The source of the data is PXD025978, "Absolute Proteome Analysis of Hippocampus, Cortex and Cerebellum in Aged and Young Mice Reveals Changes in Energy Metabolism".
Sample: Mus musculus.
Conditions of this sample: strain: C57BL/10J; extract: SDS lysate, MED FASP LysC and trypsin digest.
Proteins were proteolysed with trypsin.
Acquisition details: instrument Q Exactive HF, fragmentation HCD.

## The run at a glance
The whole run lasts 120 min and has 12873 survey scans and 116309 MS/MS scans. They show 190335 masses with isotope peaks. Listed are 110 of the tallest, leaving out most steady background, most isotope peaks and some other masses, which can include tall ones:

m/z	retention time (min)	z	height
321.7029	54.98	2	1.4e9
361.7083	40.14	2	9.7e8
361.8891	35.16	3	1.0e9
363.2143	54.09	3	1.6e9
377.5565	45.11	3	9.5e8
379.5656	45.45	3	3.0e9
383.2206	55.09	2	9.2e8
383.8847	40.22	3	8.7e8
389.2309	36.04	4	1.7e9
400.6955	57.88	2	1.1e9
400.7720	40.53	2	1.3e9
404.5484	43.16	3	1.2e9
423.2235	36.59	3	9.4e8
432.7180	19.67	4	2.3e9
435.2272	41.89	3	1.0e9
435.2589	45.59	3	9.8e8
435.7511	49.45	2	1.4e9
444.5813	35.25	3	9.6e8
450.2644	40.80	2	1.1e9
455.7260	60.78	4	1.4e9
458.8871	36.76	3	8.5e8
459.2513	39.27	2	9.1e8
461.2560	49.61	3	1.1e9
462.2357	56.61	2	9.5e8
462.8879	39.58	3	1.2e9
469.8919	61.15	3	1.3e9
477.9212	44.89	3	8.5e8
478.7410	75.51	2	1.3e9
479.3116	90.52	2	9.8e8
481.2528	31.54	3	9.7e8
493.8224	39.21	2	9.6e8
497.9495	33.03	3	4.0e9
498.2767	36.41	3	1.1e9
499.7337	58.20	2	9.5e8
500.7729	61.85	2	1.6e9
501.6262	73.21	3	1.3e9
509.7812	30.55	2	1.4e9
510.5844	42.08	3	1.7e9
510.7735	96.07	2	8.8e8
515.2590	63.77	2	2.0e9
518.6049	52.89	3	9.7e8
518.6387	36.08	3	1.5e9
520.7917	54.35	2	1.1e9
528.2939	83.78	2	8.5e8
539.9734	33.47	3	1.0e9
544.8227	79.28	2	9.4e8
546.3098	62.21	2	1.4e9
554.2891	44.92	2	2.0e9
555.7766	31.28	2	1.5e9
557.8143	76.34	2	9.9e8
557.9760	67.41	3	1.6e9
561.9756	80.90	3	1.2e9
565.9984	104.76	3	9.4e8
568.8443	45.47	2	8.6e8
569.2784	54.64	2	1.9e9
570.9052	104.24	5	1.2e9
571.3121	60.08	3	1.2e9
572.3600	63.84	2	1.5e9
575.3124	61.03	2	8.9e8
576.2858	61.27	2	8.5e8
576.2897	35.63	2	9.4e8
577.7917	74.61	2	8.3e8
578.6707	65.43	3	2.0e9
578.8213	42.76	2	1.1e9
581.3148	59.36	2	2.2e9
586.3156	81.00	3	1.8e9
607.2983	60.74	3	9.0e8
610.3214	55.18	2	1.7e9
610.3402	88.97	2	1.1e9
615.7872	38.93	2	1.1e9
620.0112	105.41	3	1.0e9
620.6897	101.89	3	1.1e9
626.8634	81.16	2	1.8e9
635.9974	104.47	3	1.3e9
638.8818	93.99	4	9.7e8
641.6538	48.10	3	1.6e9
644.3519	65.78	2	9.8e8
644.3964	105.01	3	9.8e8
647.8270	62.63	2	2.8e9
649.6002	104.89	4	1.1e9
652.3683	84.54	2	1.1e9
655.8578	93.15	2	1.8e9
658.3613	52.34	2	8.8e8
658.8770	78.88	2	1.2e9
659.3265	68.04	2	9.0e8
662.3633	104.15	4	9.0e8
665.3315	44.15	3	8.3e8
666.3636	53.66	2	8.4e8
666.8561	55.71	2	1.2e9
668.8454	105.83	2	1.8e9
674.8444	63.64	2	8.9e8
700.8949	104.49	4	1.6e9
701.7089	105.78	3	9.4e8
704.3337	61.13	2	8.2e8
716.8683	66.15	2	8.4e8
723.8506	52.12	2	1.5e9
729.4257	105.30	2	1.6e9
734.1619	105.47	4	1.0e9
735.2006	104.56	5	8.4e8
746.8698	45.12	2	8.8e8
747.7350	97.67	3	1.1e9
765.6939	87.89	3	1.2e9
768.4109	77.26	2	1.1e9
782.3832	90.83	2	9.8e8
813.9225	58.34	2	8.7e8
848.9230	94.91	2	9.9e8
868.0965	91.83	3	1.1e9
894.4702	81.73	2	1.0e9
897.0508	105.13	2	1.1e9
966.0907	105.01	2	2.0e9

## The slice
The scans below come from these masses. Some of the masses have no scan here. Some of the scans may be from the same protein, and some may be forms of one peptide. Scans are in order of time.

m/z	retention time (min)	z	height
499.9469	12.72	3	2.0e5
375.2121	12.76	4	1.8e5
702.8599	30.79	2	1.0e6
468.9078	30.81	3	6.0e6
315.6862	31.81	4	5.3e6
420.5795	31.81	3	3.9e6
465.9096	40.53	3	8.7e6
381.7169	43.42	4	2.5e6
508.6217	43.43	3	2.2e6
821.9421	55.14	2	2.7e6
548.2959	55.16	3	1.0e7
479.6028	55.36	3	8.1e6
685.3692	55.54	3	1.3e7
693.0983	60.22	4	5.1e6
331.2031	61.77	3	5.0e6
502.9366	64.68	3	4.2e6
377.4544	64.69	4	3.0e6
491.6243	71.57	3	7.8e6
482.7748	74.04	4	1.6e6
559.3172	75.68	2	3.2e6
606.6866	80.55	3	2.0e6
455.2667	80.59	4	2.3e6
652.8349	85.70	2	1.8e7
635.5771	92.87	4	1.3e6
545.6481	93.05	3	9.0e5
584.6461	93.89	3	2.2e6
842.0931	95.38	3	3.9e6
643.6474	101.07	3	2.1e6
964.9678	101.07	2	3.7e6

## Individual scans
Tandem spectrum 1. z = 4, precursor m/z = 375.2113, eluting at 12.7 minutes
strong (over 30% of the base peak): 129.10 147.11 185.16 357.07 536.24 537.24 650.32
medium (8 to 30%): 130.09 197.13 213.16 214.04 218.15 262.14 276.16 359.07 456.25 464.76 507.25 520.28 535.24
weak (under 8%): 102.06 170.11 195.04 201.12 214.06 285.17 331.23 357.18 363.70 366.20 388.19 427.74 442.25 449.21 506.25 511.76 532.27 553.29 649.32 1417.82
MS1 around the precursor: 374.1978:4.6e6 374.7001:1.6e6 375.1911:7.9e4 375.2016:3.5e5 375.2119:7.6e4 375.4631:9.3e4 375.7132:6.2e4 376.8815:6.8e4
Ions assigned:
  102.06 imm. E
  129.10 y(1)-H2O+
  130.09 y(1)-NH3+
  147.11 y(1)+
  201.12 y(2)-NH3+
  218.15 y(2)+
  285.17 b(2)+
  331.23 y(3)+
  427.74 b(7)++
  456.25 b(8)++
  511.76 b(9)-NH3++
  520.28 b(9)++
Possible peptides:
1. RQVGREQGQQLAK [99%]

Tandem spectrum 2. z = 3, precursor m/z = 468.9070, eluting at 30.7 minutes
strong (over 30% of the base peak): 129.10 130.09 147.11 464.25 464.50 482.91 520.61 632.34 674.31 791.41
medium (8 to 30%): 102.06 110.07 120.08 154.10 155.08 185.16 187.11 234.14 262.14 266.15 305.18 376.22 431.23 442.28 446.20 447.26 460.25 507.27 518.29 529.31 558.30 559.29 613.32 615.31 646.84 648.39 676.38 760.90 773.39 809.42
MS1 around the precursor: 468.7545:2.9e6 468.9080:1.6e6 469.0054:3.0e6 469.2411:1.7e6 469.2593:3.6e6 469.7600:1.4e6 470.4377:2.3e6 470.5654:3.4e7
Ions assigned:
  129.10 y(1)-H2O+
  130.09 y(1)-NH3+
  147.11 y(1)+
  305.18 y(3)+
  376.22 y(4)+
  446.20 b(4)+
  447.26 y(5)+
  518.29 y(6)+
  559.29 b(5)+
  615.31 y(7)-NH3+
  632.34 y(7)+
  674.31 b(6)+
  773.39 b(7)+
Possible peptides:
1. SRSDIDVNAAASAK [99%]

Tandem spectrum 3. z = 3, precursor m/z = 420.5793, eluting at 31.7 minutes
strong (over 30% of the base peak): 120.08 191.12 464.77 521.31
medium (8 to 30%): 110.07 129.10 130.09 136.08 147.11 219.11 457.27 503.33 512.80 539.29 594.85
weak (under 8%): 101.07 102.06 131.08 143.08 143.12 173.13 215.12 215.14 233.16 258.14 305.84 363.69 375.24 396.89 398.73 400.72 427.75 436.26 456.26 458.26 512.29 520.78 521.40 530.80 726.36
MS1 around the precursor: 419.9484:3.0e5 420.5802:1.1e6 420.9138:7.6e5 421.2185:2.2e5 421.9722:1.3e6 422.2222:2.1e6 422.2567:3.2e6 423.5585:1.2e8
Ions assigned:
  120.08 imm. F
  129.10 y(1)-H2O+
  130.09 y(1)-NH3+
  147.11 y(1)+
  191.12 a(2)+
  219.11 b(2)+
  427.75 y(7)-NH3++
  436.26 y(7)++
  456.26 y(8)-NH3++
  464.77 y(8)++
  503.33 y(4)+
  512.80 y(9)-NH3++
  521.31 y(9)++
  594.85 y(10)++
Possible peptides:
1. AFLGPRDTRVK [98%]

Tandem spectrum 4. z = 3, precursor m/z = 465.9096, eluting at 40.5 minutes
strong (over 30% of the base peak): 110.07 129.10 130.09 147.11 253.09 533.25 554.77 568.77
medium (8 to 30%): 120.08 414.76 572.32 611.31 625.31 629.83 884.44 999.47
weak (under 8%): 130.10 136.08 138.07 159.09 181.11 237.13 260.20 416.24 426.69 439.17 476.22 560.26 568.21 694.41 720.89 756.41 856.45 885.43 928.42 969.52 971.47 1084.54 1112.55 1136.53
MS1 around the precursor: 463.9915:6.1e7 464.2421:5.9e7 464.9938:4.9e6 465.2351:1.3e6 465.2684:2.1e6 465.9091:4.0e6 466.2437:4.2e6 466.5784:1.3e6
Ions assigned:
  110.07 imm. H
  129.10 y(1)-H2O+
  130.09 y(1)-NH3+
  147.11 y(1)+
  159.09 imm. W
  253.09 b(2)+
  260.20 y(2)+
  414.76 y(7)++
  426.69 b(6)++
  476.22 b(7)++
  533.25 b(8)++
  560.26 b(9)-NH3++
  568.21 b(4)+
  568.77 b(9)++
  572.32 y(9)++
  625.31 b(10)++
  629.83 y(10)++
  1136.53 b(9)+
Possible peptides:
1. HDWEQRVNALK [99%]

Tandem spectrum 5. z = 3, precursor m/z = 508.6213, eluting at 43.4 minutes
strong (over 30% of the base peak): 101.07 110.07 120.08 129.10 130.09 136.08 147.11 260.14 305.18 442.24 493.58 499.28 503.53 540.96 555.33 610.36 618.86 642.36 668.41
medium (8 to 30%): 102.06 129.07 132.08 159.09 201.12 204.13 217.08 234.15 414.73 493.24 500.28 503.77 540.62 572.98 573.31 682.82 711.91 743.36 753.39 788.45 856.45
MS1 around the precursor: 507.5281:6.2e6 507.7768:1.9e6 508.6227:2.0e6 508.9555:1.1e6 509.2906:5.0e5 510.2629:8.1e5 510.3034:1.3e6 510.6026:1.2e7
Ions assigned:
  101.07 imm. Q
  110.07 imm. H
  129.10 y(1)-H2O+
  130.09 y(1)-NH3+
  147.11 y(1)+
  159.09 imm. W
  204.13 y(2)+
  260.14 a(2)+
  305.18 y(3)+
  442.24 y(4)+
  555.33 y(5)+
  610.36 y(11)-NH3++
  618.86 y(11)++
  668.41 y(6)+
  711.91 y(12)++
  743.36 b(6)+
  856.45 b(7)+
Possible peptides:
1. TWQRNGLILHTGK [99%]

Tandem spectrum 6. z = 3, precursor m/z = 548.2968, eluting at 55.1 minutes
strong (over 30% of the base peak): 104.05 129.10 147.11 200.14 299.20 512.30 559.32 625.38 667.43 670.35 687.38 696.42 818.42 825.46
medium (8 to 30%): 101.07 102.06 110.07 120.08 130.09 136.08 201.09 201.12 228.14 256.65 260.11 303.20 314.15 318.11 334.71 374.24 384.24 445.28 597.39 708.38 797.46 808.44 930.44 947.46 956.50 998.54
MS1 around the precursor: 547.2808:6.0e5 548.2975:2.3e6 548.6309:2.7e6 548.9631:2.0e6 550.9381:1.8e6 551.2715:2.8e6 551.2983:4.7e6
Ions assigned:
  101.07 imm. Q
  102.06 imm. E
  104.05 imm. M
  129.10 y(1)-H2O+
  130.09 y(1)-NH3+
  147.11 y(1)+
  200.14 a(2)+
  201.09 int. AE
  228.14 b(2)+
  256.65 b(4)++
  260.11 int. MQ
  303.20 y(3)+
  314.15 int. QNA
  374.24 y(4)+
  384.24 b(3)+
  445.28 y(5)+
  512.30 b(4)+
  559.32 y(6)+
  597.39 a(5)+
  625.38 b(5)+
  670.35 y(7)-NH3+
  687.38 y(7)+
  696.42 b(6)+
  708.38 y(13)++
  797.46 a(7)+
  808.44 b(7)-NH3+
  818.42 y(8)+
  825.46 b(7)+
  930.44 y(9)-NH3+
  947.46 y(9)+
  956.50 b(8)+
Possible peptides:
1. NIRQLAEMQNAAGVK [99%]

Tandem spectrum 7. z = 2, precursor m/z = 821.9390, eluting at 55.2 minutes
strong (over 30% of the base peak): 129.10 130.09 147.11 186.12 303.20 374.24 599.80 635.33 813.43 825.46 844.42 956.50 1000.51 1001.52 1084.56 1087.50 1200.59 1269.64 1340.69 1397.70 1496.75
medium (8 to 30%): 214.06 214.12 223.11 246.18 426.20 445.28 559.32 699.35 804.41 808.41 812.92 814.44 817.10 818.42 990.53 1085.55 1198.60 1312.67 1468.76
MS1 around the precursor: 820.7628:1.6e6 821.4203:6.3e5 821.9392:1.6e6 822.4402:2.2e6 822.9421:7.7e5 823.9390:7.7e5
Same neutral mass as scan 6, at another charge and at about the same time. Recurring here: scan 6's b(7)+, b(8)+, y(1)+, y(3)+, y(4)+, y(5)+, y(6)+ and y(8)+.
Ions assigned:
  129.10 y(1)-H2O+
  130.09 y(1)-NH3+
  147.11 y(1)+
  246.18 y(2)+
  303.20 y(3)+
  374.24 y(4)+
  445.28 y(5)+
  559.32 y(6)+
  599.80 b(10)++
  635.33 b(11)++
  699.35 b(13)++
  813.43 p-NH3++
  818.42 y(8)+
  825.46 b(7)+
  956.50 b(8)+
  1084.56 b(9)+
  1198.60 b(10)+
  1269.64 b(11)+
  1340.69 b(12)+
  1397.70 b(13)+
  1496.75 b(14)+
Possible peptides:
1. NIRQLAEMQNAAGVK [99%]

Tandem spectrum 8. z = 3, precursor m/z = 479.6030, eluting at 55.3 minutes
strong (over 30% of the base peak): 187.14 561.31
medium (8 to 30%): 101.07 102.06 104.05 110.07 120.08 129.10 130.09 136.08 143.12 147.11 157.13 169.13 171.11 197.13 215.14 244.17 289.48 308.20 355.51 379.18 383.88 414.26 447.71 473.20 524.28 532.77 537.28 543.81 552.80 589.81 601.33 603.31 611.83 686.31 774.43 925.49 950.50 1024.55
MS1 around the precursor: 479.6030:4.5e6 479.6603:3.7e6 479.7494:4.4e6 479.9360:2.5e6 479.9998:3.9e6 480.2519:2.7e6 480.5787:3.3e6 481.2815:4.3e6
Ions assigned:
  120.08 imm. F
  129.10 y(1)-H2O+
  130.09 y(1)-NH3+
  136.08 imm. Y
  147.11 y(1)+
  187.14 a(2)+
  197.13 b(2)-H2O+
  215.14 b(2)+
  244.17 y(2)+
  552.80 y(9)-NH3++
  561.31 y(9)++
  611.83 y(10)++
  925.49 y(7)+
  1024.55 y(8)+
Possible peptides:
1. TITPVYNRFTPK [99%]

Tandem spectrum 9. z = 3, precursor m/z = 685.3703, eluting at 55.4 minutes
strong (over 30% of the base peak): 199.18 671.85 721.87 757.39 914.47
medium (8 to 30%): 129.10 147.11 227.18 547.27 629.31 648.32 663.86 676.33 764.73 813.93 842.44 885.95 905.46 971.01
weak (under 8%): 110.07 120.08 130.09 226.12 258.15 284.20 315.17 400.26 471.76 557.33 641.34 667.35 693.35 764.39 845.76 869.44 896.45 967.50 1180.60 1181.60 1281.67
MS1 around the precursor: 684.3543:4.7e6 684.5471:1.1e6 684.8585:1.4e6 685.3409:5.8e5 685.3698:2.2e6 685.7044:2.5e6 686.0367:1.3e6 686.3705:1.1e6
Ions assigned:
  129.10 y(1)-H2O+
  130.09 y(1)-NH3+
  147.11 y(1)+
  199.18 a(2)+
  227.18 b(2)+
  258.15 y(2)-H2O+
  284.20 b(3)+
  315.17 int. LGSG
  547.27 y(5)+
  648.32 y(6)+
  693.35 y(14)++
  721.87 y(15)++
  757.39 y(16)++
  813.93 y(17)++
  842.44 y(18)++
  885.95 y(19)++
  905.46 y(20)-H2O++
  914.47 y(20)++
  971.01 y(21)++
Possible peptides:
1. LLGSGLAGGSSRGPPVTPSSEK [99%]

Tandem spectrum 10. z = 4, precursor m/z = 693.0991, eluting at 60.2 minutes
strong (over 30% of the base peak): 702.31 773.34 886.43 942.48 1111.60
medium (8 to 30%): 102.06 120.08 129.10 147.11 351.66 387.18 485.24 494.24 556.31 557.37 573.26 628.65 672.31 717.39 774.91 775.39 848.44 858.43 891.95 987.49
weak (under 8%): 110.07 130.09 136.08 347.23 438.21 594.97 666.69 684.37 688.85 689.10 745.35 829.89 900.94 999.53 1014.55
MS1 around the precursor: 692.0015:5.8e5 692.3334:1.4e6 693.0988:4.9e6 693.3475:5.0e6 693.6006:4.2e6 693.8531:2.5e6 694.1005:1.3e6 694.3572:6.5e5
Ions assigned: no assignments
Possible peptides: not identified

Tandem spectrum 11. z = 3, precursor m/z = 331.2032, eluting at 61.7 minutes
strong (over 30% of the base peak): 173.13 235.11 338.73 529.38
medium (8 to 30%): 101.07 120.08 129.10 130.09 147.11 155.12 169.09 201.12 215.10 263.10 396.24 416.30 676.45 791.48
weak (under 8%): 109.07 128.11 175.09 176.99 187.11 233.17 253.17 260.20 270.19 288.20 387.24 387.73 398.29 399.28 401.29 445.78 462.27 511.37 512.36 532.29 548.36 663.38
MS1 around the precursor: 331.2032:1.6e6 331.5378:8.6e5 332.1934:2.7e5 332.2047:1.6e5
Ions assigned:
  120.08 imm. F
  129.10 y(1)-H2O+
  130.09 y(1)-NH3+
  147.11 y(1)+
  173.13 a(2)+
  187.11 int. VD-CO
  201.12 b(2)+
  215.10 int. VD
  235.11 int. DF-CO
  260.20 y(2)+
  263.10 int. DF
  270.19 int. IR
  338.73 y(5)++
  387.24 y(6)-H2O++
  396.24 y(6)++
  398.29 y(3)-H2O+
  399.28 y(3)-NH3+
  416.30 y(3)+
  445.78 y(7)++
  511.37 y(4)-H2O+
  529.38 y(4)+
  532.29 int. DFIR
  676.45 y(5)+
  791.48 y(6)+
Possible peptides:
1. TVDFIRLK [99%]

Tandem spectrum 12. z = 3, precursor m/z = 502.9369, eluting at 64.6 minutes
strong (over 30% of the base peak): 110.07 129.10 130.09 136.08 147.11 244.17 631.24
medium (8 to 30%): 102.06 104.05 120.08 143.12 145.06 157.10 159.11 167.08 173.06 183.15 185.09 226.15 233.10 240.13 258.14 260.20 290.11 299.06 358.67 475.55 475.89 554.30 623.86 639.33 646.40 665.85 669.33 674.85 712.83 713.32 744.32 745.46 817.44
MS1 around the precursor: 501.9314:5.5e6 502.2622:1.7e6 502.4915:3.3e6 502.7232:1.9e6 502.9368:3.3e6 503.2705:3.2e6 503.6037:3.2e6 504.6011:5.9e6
Ions assigned:
  102.06 a(1)+
  104.05 imm. M
  110.07 imm. H
  129.10 y(1)-H2O+
  130.09 y(1)-NH3+
  147.11 y(1)+
  233.10 a(2)+
  260.20 y(2)+
  290.11 a(3)+
  623.86 y(12)++
  631.24 b(6)-H2O+
  646.40 y(6)+
  744.32 b(7)-H2O+
  745.46 y(7)+
Possible peptides:
1. EMGGHHIVALCVLK [90%]

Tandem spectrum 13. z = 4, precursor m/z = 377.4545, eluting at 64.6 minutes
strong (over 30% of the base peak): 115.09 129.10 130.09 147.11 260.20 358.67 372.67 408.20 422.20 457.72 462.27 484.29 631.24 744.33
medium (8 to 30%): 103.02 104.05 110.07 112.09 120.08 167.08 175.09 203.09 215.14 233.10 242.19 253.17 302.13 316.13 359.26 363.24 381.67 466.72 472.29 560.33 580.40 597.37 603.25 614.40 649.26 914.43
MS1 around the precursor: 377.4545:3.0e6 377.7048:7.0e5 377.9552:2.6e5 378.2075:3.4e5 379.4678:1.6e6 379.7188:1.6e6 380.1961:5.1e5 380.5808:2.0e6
Ions assigned:
  104.05 imm. M
  110.07 imm. H
  129.10 y(1)-H2O+
  130.09 y(1)-NH3+
  147.11 y(1)+
  175.09 int. CV-CO
  203.09 int. CV
  233.10 a(2)+
  242.19 y(2)-H2O+
  260.20 y(2)+
  316.13 b(6)-H2O++
  359.26 y(3)+
  372.67 b(7)-H2O++
  381.67 b(7)++
  422.20 b(8)-H2O++
  457.72 b(9)-H2O++
  462.27 y(4)+
  466.72 b(9)++
  631.24 b(6)-H2O+
  649.26 b(6)+
  744.33 b(7)-H2O+
  914.43 b(9)-H2O+
Possible peptides:
1. EMGGHHIVALCVLK [99%]

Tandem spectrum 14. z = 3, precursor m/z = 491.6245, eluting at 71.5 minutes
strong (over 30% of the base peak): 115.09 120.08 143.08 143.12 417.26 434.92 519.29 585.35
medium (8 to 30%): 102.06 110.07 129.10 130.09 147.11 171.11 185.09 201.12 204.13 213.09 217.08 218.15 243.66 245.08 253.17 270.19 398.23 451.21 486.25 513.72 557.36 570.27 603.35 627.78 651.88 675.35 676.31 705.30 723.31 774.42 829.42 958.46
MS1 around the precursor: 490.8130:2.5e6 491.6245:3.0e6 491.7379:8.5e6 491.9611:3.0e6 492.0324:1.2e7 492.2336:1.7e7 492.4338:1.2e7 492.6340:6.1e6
Ions assigned:
  120.08 imm. F
  129.10 y(1)-H2O+
  130.09 y(1)-NH3+
  143.12 a(2)+
  147.11 y(1)+
  171.11 b(2)+
  434.92 y(11)+++
  603.35 y(10)++
  651.88 y(11)++
Possible peptides:
1. GLPQSRLNVIFTK [65%]
2. something else [35%]

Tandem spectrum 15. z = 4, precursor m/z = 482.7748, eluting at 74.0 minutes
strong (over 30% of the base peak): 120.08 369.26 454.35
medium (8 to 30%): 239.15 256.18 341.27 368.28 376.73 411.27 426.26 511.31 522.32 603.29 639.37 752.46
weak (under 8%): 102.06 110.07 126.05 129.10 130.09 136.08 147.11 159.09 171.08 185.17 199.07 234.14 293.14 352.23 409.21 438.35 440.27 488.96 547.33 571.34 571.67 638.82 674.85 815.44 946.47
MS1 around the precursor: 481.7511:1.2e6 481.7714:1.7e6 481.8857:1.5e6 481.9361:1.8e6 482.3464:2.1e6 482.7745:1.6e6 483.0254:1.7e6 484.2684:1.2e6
Ions assigned:
  102.06 a(1)+
  110.07 imm. H
  120.08 imm. F
  129.10 y(1)-H2O+
  130.09 y(1)-NH3+
  147.11 y(1)+
  199.07 b(2)-H2O+
  376.73 y(6)++
  409.21 b(7)-H2O++
  426.26 y(7)++
  440.27 y(3)+
  511.31 y(4)+
  522.32 y(13)+++
  547.33 y(9)++
  571.34 y(14)+++
  571.67 y(14)+++ 13C
  603.29 b(5)-H2O+
  639.37 y(5)+
  752.46 y(6)+
  946.47 b(8)-H2O+
Possible peptides:
1. ESFTRLTELVLQAHRK [99%]

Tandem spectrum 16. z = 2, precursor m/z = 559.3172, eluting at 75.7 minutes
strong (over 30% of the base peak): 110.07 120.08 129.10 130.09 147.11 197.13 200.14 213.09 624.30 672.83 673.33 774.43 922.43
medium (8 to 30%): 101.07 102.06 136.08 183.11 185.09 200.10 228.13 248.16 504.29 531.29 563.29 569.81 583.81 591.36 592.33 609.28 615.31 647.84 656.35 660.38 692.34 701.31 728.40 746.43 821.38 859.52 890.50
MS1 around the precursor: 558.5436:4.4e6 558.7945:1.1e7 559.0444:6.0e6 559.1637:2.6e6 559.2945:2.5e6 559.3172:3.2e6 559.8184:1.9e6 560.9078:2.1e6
Ions assigned:
  120.08 imm. F
  129.10 y(1)-H2O+
  130.09 y(1)-NH3+
  147.11 y(1)+
  200.14 a(2)+
  228.13 b(2)+
  591.36 y(5)+
  890.50 y(8)+
Possible peptides:
1. NIIADPVTFK [90%]
Likely interfering peptide: SRLFVGNLPPDITEEEMRK, 4+, precursor 558.54. Ions: b(4)+ 504.29, b(6)+ 660.38, y(5)+ 692.34, b(7)+ 774.43, y(6)+ 821.38, y(7)+ 922.43

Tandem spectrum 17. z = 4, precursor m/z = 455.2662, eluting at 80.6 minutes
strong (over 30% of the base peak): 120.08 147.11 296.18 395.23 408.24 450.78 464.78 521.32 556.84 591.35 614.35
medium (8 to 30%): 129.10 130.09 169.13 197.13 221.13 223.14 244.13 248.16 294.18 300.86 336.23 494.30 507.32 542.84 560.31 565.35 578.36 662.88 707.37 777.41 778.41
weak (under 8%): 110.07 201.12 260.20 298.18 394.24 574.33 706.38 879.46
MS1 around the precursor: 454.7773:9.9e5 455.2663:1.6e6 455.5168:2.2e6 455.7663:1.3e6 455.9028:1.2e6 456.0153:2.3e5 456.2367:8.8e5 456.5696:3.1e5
Ions assigned:
  120.08 imm. F
  129.10 y(1)-H2O+
  130.09 y(1)-NH3+
  147.11 y(1)+
  169.13 int. PV-CO
  197.13 int. PV
  201.12 int. VT
  294.18 y(2)+
  296.18 y(5)++
  298.18 int. PVT
  395.23 y(3)+
  408.24 b(7)++
  464.78 b(8)++
  494.30 y(4)+
  521.32 b(9)++
  556.84 b(10)++
  591.35 y(5)+
  614.35 b(11)++
  662.88 b(12)++
  706.38 y(6)+
  777.41 y(7)+
Possible peptides:
1. ARFGLRNIIADPVTFK [99%]

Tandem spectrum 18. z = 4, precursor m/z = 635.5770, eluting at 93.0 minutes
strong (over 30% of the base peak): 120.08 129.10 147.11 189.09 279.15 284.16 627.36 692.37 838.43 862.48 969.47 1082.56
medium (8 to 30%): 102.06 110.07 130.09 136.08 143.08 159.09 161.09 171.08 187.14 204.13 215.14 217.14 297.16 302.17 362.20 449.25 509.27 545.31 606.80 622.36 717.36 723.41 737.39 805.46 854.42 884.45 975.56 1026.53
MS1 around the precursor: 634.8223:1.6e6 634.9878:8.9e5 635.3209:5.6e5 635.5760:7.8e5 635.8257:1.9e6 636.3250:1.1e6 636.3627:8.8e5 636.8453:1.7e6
Ions assigned:
  102.06 a(1)+
  110.07 imm. H
  129.10 y(1)-H2O+
  130.09 y(1)-NH3+
  147.11 y(1)+
  606.80 y(11)++
  717.36 y(6)+
  737.39 b(7)-H2O+
  854.42 y(7)+
  884.45 b(8)+
  1026.53 b(10)+
Possible peptides:
1. EVVRAAEEAASTLASSIHPEQCIK [90%]

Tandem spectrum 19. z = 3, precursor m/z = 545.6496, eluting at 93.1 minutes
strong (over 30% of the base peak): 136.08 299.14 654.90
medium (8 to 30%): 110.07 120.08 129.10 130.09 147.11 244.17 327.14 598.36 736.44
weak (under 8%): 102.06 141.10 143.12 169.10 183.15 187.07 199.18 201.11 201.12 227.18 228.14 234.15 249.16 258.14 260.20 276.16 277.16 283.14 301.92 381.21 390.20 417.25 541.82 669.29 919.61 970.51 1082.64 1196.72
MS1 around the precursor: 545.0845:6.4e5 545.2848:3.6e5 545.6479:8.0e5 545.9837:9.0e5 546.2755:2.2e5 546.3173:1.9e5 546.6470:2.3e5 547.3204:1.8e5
Ions assigned:
  102.06 imm. E
  129.10 y(1)-H2O+
  130.09 y(1)-NH3+
  136.08 imm. Y
  147.11 y(1)+
  199.18 int. LL-CO
  227.18 int. LL
  228.14 int. LN
  249.16 int. YL-CO
  258.14 y(2)-H2O+
  276.16 y(2)+
  277.16 int. YL
  299.14 a(2)+
  327.14 b(2)+
  390.20 y(3)+
  541.82 y(9)++
  598.36 y(10)++
  654.90 y(11)++
  736.44 y(12)++
  1082.64 y(9)+
Possible peptides:
1. YYLLNIRLPVNEK [99%]

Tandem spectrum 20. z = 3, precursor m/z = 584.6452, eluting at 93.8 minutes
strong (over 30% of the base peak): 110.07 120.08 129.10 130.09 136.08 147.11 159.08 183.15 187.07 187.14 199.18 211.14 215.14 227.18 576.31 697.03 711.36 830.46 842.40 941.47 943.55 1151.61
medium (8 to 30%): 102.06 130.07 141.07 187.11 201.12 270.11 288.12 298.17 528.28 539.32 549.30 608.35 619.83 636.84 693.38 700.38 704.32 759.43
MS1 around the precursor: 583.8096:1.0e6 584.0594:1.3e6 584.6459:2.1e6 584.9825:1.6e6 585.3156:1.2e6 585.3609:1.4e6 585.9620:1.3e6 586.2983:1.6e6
Ions assigned:
  102.06 imm. E
  110.07 imm. H
  129.10 y(1)-H2O+
  130.09 y(1)-NH3+
  147.11 y(1)+
  159.08 a(2)+
  183.15 int. PL-CO
  187.07 b(2)+
  187.14 int. TL-CO
  199.18 int. LL-CO
  201.12 int. LS
  211.14 int. PL
  215.14 int. TL
  227.18 int. LL
  270.11 b(3)-H2O+
  288.12 b(3)+
  298.17 int. LSP
  576.31 y(11)++
  608.35 y(6)+
  619.83 y(12)++
  711.36 y(7)+
  842.40 y(8)+
  941.47 y(9)+
  1151.61 y(11)+
Possible peptides:
1. GETLLSPLVMCGPHGLK [99%]

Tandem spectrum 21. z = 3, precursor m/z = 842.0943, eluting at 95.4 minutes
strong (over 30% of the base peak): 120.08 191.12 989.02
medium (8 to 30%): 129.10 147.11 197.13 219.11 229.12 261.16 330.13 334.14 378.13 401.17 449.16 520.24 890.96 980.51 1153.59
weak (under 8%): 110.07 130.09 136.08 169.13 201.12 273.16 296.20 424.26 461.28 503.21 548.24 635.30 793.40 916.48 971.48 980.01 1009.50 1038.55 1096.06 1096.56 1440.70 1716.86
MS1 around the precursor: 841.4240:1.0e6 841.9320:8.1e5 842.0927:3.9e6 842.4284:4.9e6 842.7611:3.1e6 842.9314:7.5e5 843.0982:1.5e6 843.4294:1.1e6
Ions assigned:
  120.08 imm. F
  129.10 y(1)-H2O+
  130.09 y(1)-NH3+
  136.08 imm. Y
  147.11 y(1)+
  169.13 int. VP-CO
  191.12 a(2)+
  197.13 int. VP
  201.12 int. SI
  219.11 b(2)+
  229.12 int. DL
  261.16 y(2)+
  296.20 int. VPV
  330.13 int. DDV
  334.14 b(3)+
  378.13 int. FDD
  424.26 int. PVVQ
  449.16 b(4)+
  461.28 y(4)+
  520.24 a(5)+
  548.24 b(5)+
  890.96 y(15)++
  971.48 b(9)+
  980.01 y(17)-H2O++
  980.51 y(17)-NH3++
  989.02 y(17)++
  1038.55 y(18)++
  1096.06 y(19)++
  1096.56 y(19)++ 13C
  1153.59 y(20)++
  1440.70 y(12)+
Possible peptides:
1. AFDDVPVVQIYSSRDLEESINK [90%]

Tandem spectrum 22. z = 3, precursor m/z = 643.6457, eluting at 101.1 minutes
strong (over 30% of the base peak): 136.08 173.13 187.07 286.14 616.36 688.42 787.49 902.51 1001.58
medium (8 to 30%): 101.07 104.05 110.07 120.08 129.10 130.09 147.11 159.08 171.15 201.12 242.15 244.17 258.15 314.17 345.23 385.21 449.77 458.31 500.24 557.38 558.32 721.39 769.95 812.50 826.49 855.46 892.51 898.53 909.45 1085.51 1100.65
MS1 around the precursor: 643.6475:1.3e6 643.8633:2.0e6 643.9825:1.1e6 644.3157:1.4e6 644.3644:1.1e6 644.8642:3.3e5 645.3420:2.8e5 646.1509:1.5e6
Ions assigned:
  101.07 imm. Q
  104.05 imm. M
  129.10 y(1)-H2O+
  130.09 y(1)-NH3+
  136.08 imm. Y
  147.11 y(1)+
  242.15 int. AGL
  244.17 y(2)+
  258.15 a(3)+
  286.14 b(3)+
  558.32 y(5)+
  721.39 y(6)+
  909.45 y(8)+
Possible peptides:
1. GDLYMAGLAQGMYSNLPK [90%]
Likely interfering peptide: GEVVDVMVIGRL, 2+, precursor 643.86. Ions: b(2)+ 187.07, y(3)+ 345.23, b(4)+ 385.21, y(4)+ 458.31, b(5)+ 500.24, y(6)+ 688.42, y(7)+ 787.49, y(8)+ 902.51, y(9)+ 1001.58, y(10)+ 1100.65

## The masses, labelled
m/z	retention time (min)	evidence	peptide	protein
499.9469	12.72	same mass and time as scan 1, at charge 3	RQVGREQGQQLAK	Rab15
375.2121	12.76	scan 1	RQVGREQGQQLAK	Rab15
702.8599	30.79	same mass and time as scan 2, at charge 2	SRSDIDVNAAASAK	Clasp1
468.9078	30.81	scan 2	SRSDIDVNAAASAK	Clasp1
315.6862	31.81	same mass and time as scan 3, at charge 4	AFLGPRDTRVK	Elovl5
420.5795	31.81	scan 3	AFLGPRDTRVK	Elovl5
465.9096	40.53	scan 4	HDWEQRVNALK	Clasp1
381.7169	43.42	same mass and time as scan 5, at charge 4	TWQRNGLILHTGK	Nrxn3
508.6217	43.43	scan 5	TWQRNGLILHTGK	Nrxn3
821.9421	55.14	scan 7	NIRQLAEMQNAAGVK	Nrxn3
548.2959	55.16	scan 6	NIRQLAEMQNAAGVK	Nrxn3
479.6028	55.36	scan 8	TITPVYNRFTPK	Tjp1
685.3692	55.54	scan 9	LLGSGLAGGSSRGPPVTPSSEK	Clasp1
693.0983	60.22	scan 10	unknown	-
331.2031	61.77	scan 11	TVDFIRLK	Hprt1
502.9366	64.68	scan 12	EMGGHHIVALCVLK	Hprt1
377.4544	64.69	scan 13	EMGGHHIVALCVLK	Hprt1
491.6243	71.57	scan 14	GLPQSRLNVIFTK (uncertain)	Clasp1, if the peptide is right
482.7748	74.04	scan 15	ESFTRLTELVLQAHRK	Rab15
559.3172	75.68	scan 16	NIIADPVTFK	Nrxn3 (or a close relative)
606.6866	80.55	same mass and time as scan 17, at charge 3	ARFGLRNIIADPVTFK	Nrxn3
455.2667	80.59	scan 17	ARFGLRNIIADPVTFK	Nrxn3
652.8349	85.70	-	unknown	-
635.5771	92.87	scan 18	EVVRAAEEAASTLASSIHPEQCIK	Clasp1
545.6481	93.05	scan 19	YYLLNIRLPVNEK	Wls
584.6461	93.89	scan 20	GETLLSPLVMCGPHGLK	Tjp1
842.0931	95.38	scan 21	AFDDVPVVQIYSSRDLEESINK	Clasp1
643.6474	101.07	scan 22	GDLYMAGLAQGMYSNLPK	Nrxn3
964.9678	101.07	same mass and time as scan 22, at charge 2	GDLYMAGLAQGMYSNLPK	Nrxn3

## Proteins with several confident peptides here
- Scans 1 and 15: 2 peptides of Ras-related protein Rab-15 (Rab15, Q8K386). These scans cover residues 129-141 and 160-175 of its 212 residues.
- Scans 2, 4, 9, 18 and 21: 5 peptides of CLIP-associating protein 1 (Clasp1, Q80TV8). These scans cover residues 305-326, 336-346, 598-611, 692-713 and 1399-1422 of its 1535 residues. Scan 14 may belong here too.
- Scans 5, 6, 7, 16, 17 and 22: 5 peptides of Neurexin-3 (Nrxn3, Q6P9K9). These scans cover residues 289-301, 622-636, 861-876 and 990-1007 of its 1571 residues. 1 of the peptides could also come from a close relative.
- Scans 8 and 20: 2 peptides of Tight junction protein 1 (Tjp1, P39447). These scans cover residues 1516-1527 and 1687-1703 of its 1745 residues.
- Scans 11, 12 and 13: 2 peptides of Hypoxanthine-guanine phosphoribosyltransferase (Hprt1, P00493). These scans cover residues 56-69 and 96-103 of its 218 residues.